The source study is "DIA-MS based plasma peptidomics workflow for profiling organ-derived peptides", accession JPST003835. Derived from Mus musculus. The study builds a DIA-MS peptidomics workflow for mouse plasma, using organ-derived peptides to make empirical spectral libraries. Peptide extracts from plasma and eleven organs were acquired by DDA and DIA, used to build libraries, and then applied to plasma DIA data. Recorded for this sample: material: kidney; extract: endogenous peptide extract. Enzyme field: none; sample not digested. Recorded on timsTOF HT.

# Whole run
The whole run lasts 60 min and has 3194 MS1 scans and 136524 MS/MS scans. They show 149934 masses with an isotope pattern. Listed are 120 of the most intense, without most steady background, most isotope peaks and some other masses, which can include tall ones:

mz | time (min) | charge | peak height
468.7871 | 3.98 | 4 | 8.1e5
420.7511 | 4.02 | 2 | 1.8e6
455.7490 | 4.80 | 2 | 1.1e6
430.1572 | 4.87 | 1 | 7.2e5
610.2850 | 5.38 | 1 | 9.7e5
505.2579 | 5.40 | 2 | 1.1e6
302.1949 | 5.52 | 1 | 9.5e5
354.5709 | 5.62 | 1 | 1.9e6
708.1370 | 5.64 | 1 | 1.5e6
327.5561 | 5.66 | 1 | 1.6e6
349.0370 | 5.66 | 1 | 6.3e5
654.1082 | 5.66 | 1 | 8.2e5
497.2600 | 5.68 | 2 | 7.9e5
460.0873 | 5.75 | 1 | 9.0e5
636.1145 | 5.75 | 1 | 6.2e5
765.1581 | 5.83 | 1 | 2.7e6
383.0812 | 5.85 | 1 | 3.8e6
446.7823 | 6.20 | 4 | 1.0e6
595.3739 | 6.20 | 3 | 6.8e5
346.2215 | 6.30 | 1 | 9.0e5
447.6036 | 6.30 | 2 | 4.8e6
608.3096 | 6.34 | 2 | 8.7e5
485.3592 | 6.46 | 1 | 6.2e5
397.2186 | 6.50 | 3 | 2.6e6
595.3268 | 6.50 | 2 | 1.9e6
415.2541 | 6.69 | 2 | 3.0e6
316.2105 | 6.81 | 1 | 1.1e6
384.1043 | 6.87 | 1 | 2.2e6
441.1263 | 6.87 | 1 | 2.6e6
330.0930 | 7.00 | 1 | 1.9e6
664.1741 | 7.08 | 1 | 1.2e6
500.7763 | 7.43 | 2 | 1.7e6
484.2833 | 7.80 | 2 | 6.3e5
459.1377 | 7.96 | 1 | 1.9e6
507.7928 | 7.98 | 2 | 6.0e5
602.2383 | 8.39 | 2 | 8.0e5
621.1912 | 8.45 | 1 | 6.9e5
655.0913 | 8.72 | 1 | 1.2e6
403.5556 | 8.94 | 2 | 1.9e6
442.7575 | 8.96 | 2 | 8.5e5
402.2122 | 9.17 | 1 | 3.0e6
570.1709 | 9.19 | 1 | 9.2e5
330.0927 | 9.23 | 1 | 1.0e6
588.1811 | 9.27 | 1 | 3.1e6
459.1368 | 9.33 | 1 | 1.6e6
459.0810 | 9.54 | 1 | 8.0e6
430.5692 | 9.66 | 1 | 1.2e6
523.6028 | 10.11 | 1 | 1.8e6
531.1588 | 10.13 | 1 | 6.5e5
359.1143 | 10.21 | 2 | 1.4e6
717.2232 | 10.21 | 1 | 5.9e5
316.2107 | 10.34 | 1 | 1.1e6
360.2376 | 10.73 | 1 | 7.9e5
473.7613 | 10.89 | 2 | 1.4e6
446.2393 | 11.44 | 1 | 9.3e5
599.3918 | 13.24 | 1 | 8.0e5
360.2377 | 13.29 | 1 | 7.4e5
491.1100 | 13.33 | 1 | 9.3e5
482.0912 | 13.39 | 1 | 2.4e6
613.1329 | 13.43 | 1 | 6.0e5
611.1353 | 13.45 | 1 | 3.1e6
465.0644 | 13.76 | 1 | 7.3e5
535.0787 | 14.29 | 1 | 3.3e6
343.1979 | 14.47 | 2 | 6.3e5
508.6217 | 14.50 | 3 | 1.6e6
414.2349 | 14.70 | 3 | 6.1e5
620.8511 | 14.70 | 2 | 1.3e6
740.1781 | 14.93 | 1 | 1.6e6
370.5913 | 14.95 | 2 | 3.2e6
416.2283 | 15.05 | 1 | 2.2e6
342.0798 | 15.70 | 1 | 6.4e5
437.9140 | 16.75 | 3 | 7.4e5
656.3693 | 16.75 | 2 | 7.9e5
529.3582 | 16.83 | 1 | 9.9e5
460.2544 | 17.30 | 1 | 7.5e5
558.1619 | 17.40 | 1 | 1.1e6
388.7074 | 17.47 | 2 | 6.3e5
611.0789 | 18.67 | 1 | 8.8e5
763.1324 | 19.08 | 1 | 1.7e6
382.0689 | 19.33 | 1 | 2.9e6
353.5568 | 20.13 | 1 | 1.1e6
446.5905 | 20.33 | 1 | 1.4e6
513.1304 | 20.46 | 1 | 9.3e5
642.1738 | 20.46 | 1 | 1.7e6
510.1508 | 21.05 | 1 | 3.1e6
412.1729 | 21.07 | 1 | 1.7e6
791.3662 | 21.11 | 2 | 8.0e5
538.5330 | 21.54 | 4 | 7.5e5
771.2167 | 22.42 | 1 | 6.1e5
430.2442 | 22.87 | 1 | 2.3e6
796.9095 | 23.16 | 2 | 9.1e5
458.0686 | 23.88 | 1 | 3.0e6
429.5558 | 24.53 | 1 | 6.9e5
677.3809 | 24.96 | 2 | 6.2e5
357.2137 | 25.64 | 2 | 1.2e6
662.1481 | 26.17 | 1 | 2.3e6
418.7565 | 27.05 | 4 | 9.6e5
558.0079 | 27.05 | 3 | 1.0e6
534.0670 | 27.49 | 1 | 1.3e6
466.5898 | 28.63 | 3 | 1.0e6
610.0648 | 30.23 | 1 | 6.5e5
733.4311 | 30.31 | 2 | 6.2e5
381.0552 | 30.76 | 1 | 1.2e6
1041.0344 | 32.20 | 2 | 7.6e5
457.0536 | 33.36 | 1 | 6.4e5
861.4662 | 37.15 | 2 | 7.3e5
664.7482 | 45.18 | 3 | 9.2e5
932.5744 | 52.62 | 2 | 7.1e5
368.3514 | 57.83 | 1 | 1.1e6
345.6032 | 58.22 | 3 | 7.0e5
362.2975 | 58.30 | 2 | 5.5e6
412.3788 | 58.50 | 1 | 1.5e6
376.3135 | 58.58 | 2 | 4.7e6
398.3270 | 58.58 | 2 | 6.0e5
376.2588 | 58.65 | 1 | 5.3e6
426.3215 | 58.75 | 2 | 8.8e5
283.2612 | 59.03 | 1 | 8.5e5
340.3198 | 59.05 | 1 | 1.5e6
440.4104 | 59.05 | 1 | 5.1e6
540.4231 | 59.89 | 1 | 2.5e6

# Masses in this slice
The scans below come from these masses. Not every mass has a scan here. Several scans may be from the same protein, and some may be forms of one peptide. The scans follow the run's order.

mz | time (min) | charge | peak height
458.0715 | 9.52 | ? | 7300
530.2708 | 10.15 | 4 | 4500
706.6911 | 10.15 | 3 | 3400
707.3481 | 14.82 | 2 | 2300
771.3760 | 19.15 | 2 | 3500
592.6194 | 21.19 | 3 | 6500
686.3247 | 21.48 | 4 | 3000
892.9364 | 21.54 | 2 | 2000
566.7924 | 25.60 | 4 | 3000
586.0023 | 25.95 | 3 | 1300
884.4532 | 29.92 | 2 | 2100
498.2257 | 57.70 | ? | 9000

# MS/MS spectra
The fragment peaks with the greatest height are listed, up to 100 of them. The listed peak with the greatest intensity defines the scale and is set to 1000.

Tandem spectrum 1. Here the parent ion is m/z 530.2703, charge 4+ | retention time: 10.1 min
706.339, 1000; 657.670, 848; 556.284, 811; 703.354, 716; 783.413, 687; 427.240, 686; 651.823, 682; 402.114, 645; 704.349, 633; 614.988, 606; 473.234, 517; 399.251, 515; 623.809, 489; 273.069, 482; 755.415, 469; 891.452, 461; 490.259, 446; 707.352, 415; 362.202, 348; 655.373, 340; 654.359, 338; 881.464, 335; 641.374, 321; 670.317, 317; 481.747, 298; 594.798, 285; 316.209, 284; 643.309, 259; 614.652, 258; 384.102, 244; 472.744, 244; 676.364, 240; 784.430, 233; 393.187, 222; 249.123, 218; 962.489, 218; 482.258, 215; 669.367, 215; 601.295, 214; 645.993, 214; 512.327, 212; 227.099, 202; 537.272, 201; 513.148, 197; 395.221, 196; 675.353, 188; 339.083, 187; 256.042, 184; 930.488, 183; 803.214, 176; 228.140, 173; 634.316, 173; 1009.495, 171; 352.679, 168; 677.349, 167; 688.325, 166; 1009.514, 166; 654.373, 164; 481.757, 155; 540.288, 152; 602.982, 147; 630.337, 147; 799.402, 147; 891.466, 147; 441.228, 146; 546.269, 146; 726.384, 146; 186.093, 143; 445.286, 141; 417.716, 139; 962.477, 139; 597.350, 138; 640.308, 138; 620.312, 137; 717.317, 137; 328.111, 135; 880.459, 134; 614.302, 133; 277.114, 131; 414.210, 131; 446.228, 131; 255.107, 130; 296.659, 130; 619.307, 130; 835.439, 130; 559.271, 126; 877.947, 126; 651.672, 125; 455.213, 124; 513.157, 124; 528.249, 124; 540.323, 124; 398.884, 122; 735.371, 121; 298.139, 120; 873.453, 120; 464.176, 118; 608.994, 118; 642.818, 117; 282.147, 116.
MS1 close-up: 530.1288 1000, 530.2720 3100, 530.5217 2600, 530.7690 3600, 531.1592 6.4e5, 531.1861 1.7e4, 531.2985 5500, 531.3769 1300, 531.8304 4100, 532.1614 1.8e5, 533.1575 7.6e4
Peak labels: 362.202 = y4, 490.259 = y5 +Q, 619.307 = y6 +E, 706.339 = y7 +S, 417.716 = y8++ +K, 891.452 = y9 +G, 446.228 = y9++, 962.489 = y10 +A, 481.747 = y10++, 546.269 = y11++ +E, 594.798 = y12++ +P, 651.823 = y14++ +GG, 614.652 = y19+++, 657.670 = y20+++ +E, 277.114 = b2 +FE, 703.354 = b6, 873.453 = b8 +IG, 930.488 = b9 +G, 614.302 = b12++ +PEA, 642.818 = b13++ +G, 634.316 = b19+++, 473.234 = y5-NH3, 601.295 = y6-H2O, 688.325 = y7-H2O, 472.744 = y10-H2O++, 537.272 = y11-H2O++, 643.309 = y14-NH3++, 799.402 = b7-NH3, 1009.514 = b10-H2O, 249.123 = a2, 675.353 = a6, 298.139 = internal-PEA, 427.240 = internal-ARAQ
Sequence: FEARAQIGGPEAGKSEQSGAK
Certainty: 99%
Source protein: Heat shock protein beta-1 (Hspb1, P14602)

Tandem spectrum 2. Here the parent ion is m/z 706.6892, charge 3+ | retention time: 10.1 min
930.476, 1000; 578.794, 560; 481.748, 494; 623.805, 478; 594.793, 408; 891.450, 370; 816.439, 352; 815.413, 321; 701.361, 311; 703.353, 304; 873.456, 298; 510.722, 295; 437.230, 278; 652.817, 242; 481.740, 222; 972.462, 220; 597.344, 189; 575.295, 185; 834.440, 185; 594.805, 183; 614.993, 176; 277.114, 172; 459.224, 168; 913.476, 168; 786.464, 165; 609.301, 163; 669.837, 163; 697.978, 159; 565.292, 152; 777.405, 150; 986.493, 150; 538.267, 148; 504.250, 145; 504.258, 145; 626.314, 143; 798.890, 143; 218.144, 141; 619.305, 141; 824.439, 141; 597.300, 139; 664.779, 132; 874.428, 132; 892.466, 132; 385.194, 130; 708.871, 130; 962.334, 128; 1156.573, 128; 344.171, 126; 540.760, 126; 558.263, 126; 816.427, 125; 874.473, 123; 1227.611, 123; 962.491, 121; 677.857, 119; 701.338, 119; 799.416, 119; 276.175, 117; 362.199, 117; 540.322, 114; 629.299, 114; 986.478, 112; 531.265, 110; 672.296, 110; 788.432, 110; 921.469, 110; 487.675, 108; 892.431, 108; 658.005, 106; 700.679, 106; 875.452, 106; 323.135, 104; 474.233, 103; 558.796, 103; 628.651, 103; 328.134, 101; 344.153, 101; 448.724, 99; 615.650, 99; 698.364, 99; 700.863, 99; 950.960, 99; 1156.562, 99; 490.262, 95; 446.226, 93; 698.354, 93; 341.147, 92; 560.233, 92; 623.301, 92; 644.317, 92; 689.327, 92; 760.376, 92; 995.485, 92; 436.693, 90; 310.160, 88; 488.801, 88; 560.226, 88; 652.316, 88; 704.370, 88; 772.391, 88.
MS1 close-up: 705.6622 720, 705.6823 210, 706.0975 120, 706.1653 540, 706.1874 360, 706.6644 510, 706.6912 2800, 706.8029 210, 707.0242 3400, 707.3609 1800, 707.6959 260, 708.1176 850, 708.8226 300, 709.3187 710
Same neutral mass as scan 1, in a different charge state and at about the same time. The peaks in common include that scan's y4, y5, y6, y9, y9++, y10, y10++ and y12++.
Peak labels: 362.199 = y4, 490.262 = y5 +Q, 619.305 = y6 +E, 310.160 = y6++, 834.440 = y8 +KS, 891.450 = y9 +G, 446.226 = y9++, 962.491 = y10 +A, 481.748 = y10++, 594.793 = y12++ +PE, 623.301 = y13++ +G, 772.391 = y16++ +QIG, 921.469 = y19++ +ARA, 277.114 = b2 +FE, 504.258 = b4 +AR, 575.295 = b5 +A, 703.353 = b6 +Q, 816.439 = b7 +I, 873.456 = b8 +G, 437.230 = b8++, 930.476 = b9 +G, 1156.573 = b11 +PE, 578.794 = b11++, 1227.611 = b12 +A, 950.960 = b19++, 986.478 = b20++ +A, 816.427 = y8-H2O, 874.428 = y9-NH3, 798.890 = y17-H2O++, 558.263 = b5-NH3, 799.416 = b7-NH3, 698.354 = b14-NH3++, 700.679 = prec-H2O+++, 341.147 = internal-GGPE, 344.153 = internal-QSGA
Sequence: FEARAQIGGPEAGKSEQSGAK
Certainty: 99%
Source protein: Heat shock protein beta-1 (Hspb1, P14602)

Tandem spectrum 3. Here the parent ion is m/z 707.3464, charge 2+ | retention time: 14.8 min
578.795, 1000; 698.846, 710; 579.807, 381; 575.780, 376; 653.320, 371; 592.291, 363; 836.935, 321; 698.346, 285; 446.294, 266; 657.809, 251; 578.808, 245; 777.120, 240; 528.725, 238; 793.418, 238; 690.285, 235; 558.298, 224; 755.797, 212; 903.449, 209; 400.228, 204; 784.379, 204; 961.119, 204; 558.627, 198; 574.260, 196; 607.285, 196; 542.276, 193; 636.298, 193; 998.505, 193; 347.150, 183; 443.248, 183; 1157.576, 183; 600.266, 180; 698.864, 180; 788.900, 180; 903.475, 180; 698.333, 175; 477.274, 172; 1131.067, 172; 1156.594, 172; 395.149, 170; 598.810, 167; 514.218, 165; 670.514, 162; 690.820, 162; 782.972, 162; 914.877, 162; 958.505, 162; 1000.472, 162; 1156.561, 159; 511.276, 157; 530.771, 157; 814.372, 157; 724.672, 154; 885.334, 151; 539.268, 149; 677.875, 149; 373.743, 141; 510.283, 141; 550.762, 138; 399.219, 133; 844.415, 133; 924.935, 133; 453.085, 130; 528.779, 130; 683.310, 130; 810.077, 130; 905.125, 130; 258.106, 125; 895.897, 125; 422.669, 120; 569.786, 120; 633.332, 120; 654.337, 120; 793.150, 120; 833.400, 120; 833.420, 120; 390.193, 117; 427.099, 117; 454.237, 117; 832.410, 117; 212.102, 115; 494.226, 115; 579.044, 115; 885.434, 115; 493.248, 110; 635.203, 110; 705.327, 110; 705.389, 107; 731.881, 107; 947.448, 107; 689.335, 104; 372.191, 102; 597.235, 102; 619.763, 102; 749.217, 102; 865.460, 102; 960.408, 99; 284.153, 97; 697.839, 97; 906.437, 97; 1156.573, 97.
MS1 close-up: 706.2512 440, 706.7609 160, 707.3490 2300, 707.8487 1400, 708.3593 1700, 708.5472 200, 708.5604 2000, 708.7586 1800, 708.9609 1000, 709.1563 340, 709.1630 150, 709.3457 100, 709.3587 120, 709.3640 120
Peak labels: 390.193 = y3 +EKN, 832.410 = y7, 903.449 = y8 +A, 1156.594 = y11 +PGV, 578.795 = y11++, 258.106 = b2 +QE, 372.191 = y3-H2O, 885.434 = y8-H2O, 569.786 = y11-H2O++, 395.149 = b4-NH3, 493.248 = b5-H2O, 494.226 = b5-NH3, 698.346 = prec-H2O++, 698.846 = prec-NH3++, 833.420 = y7 isotope
Sequence: QEPGVAEAELEKN
Certainty: 90%
Source protein: Bifunctional epoxide hydrolase 2 (Ephx2, P34914)

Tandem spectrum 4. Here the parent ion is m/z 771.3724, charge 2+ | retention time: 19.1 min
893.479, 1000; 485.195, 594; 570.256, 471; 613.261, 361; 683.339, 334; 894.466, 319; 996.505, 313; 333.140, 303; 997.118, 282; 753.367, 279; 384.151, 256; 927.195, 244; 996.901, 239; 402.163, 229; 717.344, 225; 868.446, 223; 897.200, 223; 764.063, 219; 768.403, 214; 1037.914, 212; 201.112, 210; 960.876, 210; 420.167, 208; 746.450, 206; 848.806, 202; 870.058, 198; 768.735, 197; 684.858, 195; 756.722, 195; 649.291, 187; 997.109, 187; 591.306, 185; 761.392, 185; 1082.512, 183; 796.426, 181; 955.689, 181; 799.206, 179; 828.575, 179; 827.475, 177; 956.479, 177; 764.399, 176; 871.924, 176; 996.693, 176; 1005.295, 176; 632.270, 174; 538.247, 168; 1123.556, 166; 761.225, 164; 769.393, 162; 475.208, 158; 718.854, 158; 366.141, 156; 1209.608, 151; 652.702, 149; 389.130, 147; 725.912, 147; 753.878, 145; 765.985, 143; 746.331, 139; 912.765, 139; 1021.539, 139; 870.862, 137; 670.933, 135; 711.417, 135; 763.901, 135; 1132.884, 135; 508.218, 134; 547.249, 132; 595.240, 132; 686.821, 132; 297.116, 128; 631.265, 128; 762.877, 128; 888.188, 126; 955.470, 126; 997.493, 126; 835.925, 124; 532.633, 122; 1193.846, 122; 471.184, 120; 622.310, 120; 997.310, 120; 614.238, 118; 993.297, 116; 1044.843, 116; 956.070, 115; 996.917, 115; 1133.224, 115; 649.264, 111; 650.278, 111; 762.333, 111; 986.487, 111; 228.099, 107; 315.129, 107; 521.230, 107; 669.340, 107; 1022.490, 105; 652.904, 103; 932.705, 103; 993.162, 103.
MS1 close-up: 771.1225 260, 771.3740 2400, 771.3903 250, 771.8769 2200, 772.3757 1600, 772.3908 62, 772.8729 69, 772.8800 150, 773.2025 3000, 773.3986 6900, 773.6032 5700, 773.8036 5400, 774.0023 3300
Peak labels: 471.184 = y4, 570.256 = y5 +V, 683.339 = y6 +L, 796.426 = y7 +L, 893.479 = y8 +P, 1021.539 = y9 +Q, 1209.608 = y11 +ST, 333.140 = b4, 420.167 = b5 +S, 521.230 = b6 +T, 649.291 = b7 +Q, 746.331 = b8 +P, 669.340 = b13++, 718.854 = y14-H2O++, 228.099 = b3-H2O, 315.129 = b4-H2O, 402.163 = b5-H2O, 631.265 = b7-H2O, 955.470 = b10-NH3, 762.877 = prec-NH3++
Sequence: SSASSTQPLLVHEDA
Certainty: 99%
Source protein: Mast/stem cell growth factor receptor Kit (Kit, P05532)

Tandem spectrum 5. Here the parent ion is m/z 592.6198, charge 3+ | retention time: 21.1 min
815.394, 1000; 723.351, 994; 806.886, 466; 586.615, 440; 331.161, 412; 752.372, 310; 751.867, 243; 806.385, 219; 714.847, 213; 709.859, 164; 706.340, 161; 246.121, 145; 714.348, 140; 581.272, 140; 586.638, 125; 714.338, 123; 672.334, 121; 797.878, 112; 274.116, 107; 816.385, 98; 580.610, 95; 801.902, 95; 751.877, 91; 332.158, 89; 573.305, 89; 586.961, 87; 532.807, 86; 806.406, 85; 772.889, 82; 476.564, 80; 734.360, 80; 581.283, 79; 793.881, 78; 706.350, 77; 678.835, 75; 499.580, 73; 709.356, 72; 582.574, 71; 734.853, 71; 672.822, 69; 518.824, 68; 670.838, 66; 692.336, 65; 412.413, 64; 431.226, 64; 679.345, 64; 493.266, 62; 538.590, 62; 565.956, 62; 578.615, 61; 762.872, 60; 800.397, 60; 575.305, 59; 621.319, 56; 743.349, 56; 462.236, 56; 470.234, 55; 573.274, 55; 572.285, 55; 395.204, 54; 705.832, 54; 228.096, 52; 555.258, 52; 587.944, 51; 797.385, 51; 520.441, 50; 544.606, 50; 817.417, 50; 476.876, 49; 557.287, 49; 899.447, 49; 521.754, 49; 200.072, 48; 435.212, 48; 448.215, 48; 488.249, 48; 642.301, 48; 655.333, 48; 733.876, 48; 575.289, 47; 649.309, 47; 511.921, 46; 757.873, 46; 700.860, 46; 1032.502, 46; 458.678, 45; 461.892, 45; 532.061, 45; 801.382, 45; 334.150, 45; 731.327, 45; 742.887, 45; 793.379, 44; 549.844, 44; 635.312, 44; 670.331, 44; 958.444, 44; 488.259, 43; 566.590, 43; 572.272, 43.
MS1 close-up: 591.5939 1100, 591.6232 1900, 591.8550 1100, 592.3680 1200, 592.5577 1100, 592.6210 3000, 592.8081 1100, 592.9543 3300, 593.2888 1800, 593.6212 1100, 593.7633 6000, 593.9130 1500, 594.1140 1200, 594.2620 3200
Peak labels: 331.161 = y3 +PSQ, 751.867 = y14++, 274.116 = b2 +SW, 731.327 = b5 +WDR, 958.444 = b7 +NL, 572.285 = b9++ +GK, 672.822 = b12++ +GGS, 723.351 = b13++ +T, 815.394 = b15++ +PS, 800.397 = y9-H2O, 801.382 = y9-NH3, 743.349 = y14-NH3++, 714.348 = b13-H2O++, 714.847 = b13-NH3++, 762.872 = b14-H2O++, 806.385 = b15-H2O++, 806.886 = b15-NH3++, 246.121 = a2, 586.615 = prec-H2O+++, 752.372 = y14++ isotope
Sequence: SWWDRNLGKGGSTPSQ
Certainty: 90%
Source protein: Bcl2-associated agonist of cell death (Bad, Q61337)

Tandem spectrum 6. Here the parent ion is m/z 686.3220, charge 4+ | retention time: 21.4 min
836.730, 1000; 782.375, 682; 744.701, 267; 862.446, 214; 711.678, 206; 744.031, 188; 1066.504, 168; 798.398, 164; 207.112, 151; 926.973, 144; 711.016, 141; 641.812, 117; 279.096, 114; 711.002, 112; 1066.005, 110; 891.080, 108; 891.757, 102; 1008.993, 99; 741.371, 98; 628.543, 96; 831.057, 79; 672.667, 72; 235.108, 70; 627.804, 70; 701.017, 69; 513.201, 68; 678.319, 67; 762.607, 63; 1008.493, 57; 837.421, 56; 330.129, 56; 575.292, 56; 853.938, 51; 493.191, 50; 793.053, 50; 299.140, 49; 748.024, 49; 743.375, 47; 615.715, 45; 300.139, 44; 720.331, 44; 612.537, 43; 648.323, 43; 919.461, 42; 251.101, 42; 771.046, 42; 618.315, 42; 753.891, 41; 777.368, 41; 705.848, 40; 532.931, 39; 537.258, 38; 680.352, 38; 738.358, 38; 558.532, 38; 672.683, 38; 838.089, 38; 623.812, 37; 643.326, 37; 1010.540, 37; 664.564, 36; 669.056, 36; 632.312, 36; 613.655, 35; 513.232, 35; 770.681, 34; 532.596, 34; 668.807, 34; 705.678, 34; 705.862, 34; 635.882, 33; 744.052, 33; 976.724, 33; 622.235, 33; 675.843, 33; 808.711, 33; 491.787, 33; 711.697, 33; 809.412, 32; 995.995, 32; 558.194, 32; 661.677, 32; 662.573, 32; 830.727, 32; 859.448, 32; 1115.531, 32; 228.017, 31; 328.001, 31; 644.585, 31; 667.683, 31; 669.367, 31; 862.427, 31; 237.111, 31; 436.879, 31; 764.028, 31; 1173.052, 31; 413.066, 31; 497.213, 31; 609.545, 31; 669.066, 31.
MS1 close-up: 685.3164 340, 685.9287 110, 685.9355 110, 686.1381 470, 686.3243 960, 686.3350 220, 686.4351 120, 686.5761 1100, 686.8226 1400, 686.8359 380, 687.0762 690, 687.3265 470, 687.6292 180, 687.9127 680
Peak labels: 641.812 = y10++, 705.862 = y11++ +K, 741.371 = y12++ +A, 798.398 = y13++ +N, 532.596 = y13+++, 862.446 = y14++ +K, 575.292 = y14+++, 926.973 = y15++ +E, 618.315 = y15+++, 1008.493 = y16++ +Y, 672.667 = y16+++, 1066.005 = y17++ +D, 711.016 = y17+++, 1115.531 = y18++ +V, 744.031 = y18+++, 1173.052 = y19++ +D, 782.375 = y19+++, 836.730 = y20+++ +Y, 627.804 = y20++++, 891.080 = y21+++ +Y, 235.108 = b2 +AY, 513.201 = b4 +YD, 853.938 = y14-NH3++, 207.112 = a2, 251.101 = internal-YD-CO, 279.096 = internal-YD, 330.129 = internal-DVD, 493.191 = internal-YDVD, 532.931 = y13+++ isotope, 1008.993 = y16++ isotope, 1066.504 = y17++ isotope
Sequence: AYYDVDYEKNAKGSNYWRNRVM
Certainty: 99%
Source protein: Protein disulfide-isomerase A3 (Pdia3, P27773)

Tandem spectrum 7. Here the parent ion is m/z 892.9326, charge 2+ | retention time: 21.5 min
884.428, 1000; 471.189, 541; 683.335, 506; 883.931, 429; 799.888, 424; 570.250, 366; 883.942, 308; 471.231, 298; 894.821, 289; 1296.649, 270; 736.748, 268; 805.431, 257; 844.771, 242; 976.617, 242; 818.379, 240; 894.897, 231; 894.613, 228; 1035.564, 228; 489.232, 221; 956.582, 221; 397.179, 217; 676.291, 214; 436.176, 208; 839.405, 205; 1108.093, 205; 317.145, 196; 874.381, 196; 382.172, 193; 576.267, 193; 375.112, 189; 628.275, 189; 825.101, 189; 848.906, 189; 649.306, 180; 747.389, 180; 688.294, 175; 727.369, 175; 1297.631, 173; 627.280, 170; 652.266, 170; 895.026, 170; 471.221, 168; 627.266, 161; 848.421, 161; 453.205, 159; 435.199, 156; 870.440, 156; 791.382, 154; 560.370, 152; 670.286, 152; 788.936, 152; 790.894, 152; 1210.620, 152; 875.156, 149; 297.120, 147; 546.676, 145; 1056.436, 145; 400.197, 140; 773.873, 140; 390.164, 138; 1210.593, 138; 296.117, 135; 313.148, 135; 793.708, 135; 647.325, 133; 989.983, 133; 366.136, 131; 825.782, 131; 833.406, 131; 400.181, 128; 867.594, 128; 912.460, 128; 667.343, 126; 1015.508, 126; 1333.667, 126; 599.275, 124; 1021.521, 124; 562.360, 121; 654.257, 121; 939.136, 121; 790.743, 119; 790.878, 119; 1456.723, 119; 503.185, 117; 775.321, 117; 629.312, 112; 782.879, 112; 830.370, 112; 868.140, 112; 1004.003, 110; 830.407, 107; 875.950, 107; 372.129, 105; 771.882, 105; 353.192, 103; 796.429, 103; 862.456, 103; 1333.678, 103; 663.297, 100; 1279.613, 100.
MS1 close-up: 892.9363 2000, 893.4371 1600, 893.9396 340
Against scan 4, the neutral mass is about 243.12 Da heavier. The peaks in common include scan 4's y4, y5, y6, y7 and y9. Moved by the same mass, divided by the ion's charge: scan 4's b4 to 576.267 (b7 here), b5 to 663.297 (b8 here), b13++ to 790.894 (b16++ here).
Peak labels: 471.189 = y4, 570.250 = y5 +V, 683.335 = y6 +L, 796.429 = y7 +L, 1021.521 = y9 +QP, 1296.649 = y12 +SST, 799.888 = y16++, 489.232 = b6, 576.267 = b7 +S, 663.297 = b8 +S, 790.894 = b16++, 848.421 = b17++ +D, 1279.613 = y12-NH3, 790.878 = y16-H2O++, 791.382 = y16-NH3++, 313.148 = b4-H2O, 400.181 = b5-H2O, 471.221 = b6-H2O, 874.381 = b10-H2O, 839.405 = b17-H2O++, 883.931 = prec-H2O++, 884.428 = prec-NH3++, 317.145 = internal-STQ
Sequence: SVGSSASSTQPLLVHEDA
Certainty: 99%
Source protein: Mast/stem cell growth factor receptor Kit (Kit, P05532)

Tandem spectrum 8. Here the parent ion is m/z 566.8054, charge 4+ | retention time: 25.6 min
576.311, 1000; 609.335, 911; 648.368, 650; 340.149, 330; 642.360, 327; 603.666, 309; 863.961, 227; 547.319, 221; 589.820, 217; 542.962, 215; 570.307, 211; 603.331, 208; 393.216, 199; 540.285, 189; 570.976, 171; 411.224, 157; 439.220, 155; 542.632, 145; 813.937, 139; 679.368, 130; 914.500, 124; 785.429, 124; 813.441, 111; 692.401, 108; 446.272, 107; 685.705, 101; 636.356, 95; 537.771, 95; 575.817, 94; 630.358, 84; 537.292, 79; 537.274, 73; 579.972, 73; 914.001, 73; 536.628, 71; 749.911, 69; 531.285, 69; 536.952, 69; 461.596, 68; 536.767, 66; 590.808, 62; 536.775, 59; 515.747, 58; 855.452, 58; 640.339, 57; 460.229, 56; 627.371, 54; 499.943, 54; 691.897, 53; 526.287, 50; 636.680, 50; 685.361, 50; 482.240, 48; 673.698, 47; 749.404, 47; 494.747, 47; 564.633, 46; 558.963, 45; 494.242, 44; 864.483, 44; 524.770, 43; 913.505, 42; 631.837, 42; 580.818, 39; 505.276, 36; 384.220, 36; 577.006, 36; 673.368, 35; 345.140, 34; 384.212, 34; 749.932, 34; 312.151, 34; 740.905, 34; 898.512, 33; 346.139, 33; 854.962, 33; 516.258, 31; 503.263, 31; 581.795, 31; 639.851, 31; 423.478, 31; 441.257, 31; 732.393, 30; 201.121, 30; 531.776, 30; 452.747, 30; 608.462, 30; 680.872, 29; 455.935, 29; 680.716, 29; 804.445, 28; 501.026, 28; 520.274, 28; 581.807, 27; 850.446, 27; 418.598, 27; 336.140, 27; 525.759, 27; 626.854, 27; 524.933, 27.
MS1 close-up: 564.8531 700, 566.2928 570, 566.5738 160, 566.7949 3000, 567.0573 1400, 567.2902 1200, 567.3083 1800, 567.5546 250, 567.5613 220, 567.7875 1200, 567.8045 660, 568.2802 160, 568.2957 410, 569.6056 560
Peak labels: 446.272 = y4, 547.319 = y5 +T, 648.368 = y6 +T, 785.429 = y7 +H, 393.216 = y7++, 898.512 = y8 +L, 627.371 = y11++ +RKA, 691.897 = y12++ +E, 461.596 = y12+++, 749.404 = y13++ +D, 499.943 = y13+++, 813.441 = y14++ +Q, 542.632 = y14+++, 863.961 = y15++ +T, 576.311 = y15+++, 913.505 = y16++ +V, 609.335 = y16+++, 642.360 = y17+++ +V, 685.361 = y18+++ +E, 340.149 = b3 +[-17.0265]-QVE, 439.220 = b4 +V, 630.358 = y6-H2O, 384.212 = y7-H2O++, 740.905 = y13-NH3++, 804.445 = y14-H2O++, 854.962 = y15-H2O++, 855.452 = y15-NH3++, 520.274 = b5-H2O, 850.446 = b15-H2O++, 312.151 = a3, 411.224 = a4, 345.140 = internal-TQD, 542.962 = y14+++ isotope, 749.911 = y13++ isotope, 813.937 = y14++ isotope, 914.001 = y16++ isotope, 914.500 = y16++ 2nd isotope
Sequence: [-17.0265]-QVEVVTQDERKALHTTASLR
Certainty: 99%
Source protein: OX-2 membrane glycoprotein (Cd200, O54901)

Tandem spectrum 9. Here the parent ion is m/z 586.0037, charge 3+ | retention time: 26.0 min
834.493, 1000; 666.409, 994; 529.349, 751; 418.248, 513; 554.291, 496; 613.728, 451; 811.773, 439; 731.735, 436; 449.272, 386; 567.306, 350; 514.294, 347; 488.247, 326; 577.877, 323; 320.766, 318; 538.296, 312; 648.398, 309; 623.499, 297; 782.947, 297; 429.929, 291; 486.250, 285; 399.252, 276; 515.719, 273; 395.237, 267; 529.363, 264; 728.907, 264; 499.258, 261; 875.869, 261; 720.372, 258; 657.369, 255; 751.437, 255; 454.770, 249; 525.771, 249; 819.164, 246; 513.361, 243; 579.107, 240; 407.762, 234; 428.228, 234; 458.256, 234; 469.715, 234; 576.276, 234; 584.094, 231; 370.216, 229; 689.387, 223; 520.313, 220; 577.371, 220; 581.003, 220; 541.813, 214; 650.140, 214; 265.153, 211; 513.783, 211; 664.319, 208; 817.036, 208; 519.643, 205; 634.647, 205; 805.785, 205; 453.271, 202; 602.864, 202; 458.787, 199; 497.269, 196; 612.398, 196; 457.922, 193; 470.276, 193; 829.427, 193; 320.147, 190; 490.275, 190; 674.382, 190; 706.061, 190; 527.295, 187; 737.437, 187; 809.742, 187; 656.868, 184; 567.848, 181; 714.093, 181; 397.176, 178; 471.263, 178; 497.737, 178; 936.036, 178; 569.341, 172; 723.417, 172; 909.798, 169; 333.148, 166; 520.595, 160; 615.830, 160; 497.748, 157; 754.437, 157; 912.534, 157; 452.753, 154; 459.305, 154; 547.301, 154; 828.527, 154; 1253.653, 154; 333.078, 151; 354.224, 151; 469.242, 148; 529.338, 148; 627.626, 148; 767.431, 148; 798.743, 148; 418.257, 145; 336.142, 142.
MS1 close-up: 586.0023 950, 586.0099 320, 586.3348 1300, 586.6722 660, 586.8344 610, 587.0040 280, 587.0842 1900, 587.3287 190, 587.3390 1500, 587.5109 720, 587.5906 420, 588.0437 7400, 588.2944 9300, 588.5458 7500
Peak labels: 529.349 = y5, 666.409 = y6 +H, 737.437 = y7 +A, 834.493 = y8 +P, 453.271 = y9++ +A, 554.291 = b5, 656.868 = y13-H2O++, 657.369 = y13-NH3++, 720.372 = b7-H2O, 452.753 = b9-H2O++
Sequence: [+42.0106]-GTPKQPSLAPAHALGLR
Certainty: 90%
Source protein: Bcl2-associated agonist of cell death (Bad, Q61337)

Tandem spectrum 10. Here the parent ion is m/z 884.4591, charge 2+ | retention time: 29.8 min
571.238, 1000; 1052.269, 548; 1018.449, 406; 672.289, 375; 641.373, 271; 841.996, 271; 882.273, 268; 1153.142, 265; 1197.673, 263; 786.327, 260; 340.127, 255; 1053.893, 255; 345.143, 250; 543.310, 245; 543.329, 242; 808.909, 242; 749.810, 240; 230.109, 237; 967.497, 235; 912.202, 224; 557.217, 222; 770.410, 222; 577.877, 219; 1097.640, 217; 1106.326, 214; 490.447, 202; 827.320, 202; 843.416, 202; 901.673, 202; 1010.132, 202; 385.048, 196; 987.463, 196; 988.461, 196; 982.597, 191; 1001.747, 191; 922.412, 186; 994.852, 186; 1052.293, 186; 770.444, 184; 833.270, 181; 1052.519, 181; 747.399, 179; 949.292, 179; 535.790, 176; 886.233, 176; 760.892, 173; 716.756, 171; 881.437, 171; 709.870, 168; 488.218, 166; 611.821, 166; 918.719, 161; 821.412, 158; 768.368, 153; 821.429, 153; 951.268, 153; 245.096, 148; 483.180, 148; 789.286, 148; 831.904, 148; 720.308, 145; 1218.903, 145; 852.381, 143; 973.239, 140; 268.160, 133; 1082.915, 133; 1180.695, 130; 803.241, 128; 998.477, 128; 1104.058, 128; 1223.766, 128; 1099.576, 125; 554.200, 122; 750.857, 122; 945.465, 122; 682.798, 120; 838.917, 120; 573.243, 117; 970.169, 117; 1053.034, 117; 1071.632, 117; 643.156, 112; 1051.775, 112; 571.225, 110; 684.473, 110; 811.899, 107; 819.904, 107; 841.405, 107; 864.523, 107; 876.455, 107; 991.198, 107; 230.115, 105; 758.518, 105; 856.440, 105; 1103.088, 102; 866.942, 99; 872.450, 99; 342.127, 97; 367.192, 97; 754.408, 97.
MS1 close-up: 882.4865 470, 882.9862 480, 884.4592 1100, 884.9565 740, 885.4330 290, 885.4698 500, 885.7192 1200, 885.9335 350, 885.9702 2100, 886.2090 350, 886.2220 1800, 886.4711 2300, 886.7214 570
Peak labels: 230.115 = y2 +PN, 345.143 = y3 +D, 571.238 = y5 +PE, 672.289 = y6 +T, 786.327 = y7 +N, 998.477 = y9 +LV, 543.310 = b5, 770.444 = b8 +GGI, 982.597 = b10 +LV, 1197.673 = b12 +NT, 554.200 = y5-NH3, 760.892 = b15-H2O++
Sequence: KATEIGGILVNTPEDPN
Certainty: 90%
Source protein: Bifunctional epoxide hydrolase 2 (Ephx2, P34914)

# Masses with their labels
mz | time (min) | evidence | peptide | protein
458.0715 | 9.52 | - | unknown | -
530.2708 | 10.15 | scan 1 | FEARAQIGGPEAGKSEQSGAK | Hspb1
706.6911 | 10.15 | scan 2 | FEARAQIGGPEAGKSEQSGAK | Hspb1
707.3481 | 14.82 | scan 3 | QEPGVAEAELEKN | Ephx2
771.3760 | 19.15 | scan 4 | SSASSTQPLLVHEDA | Kit
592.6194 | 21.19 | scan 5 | SWWDRNLGKGGSTPSQ | Bad
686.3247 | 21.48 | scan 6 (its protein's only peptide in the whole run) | AYYDVDYEKNAKGSNYWRNRVM | Pdia3 (rests on one peptide)
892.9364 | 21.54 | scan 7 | SVGSSASSTQPLLVHEDA | Kit
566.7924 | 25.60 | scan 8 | [-17.0265]-QVEVVTQDERKALHTTASLR | Cd200
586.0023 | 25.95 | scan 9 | [+42.0106]-GTPKQPSLAPAHALGLR | Bad
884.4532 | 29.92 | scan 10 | KATEIGGILVNTPEDPN | Ephx2
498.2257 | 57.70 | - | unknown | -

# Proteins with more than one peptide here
- Scans 3 and 10: 2 peptides of Bifunctional epoxide hydrolase 2 (Ephx2, P34914). These scans cover residues 386-398 and 420-436 of its 554 residues.
- Scans 4 and 7: 2 peptides of Mast/stem cell growth factor receptor Kit (Kit, P05532). These scans cover residues 962-979 of its 979 residues.
- Scans 5 and 9: 2 peptides of Bcl2-associated agonist of cell death (Bad, Q61337). These scans cover residues 2-18 and 189-204 of its 204 residues.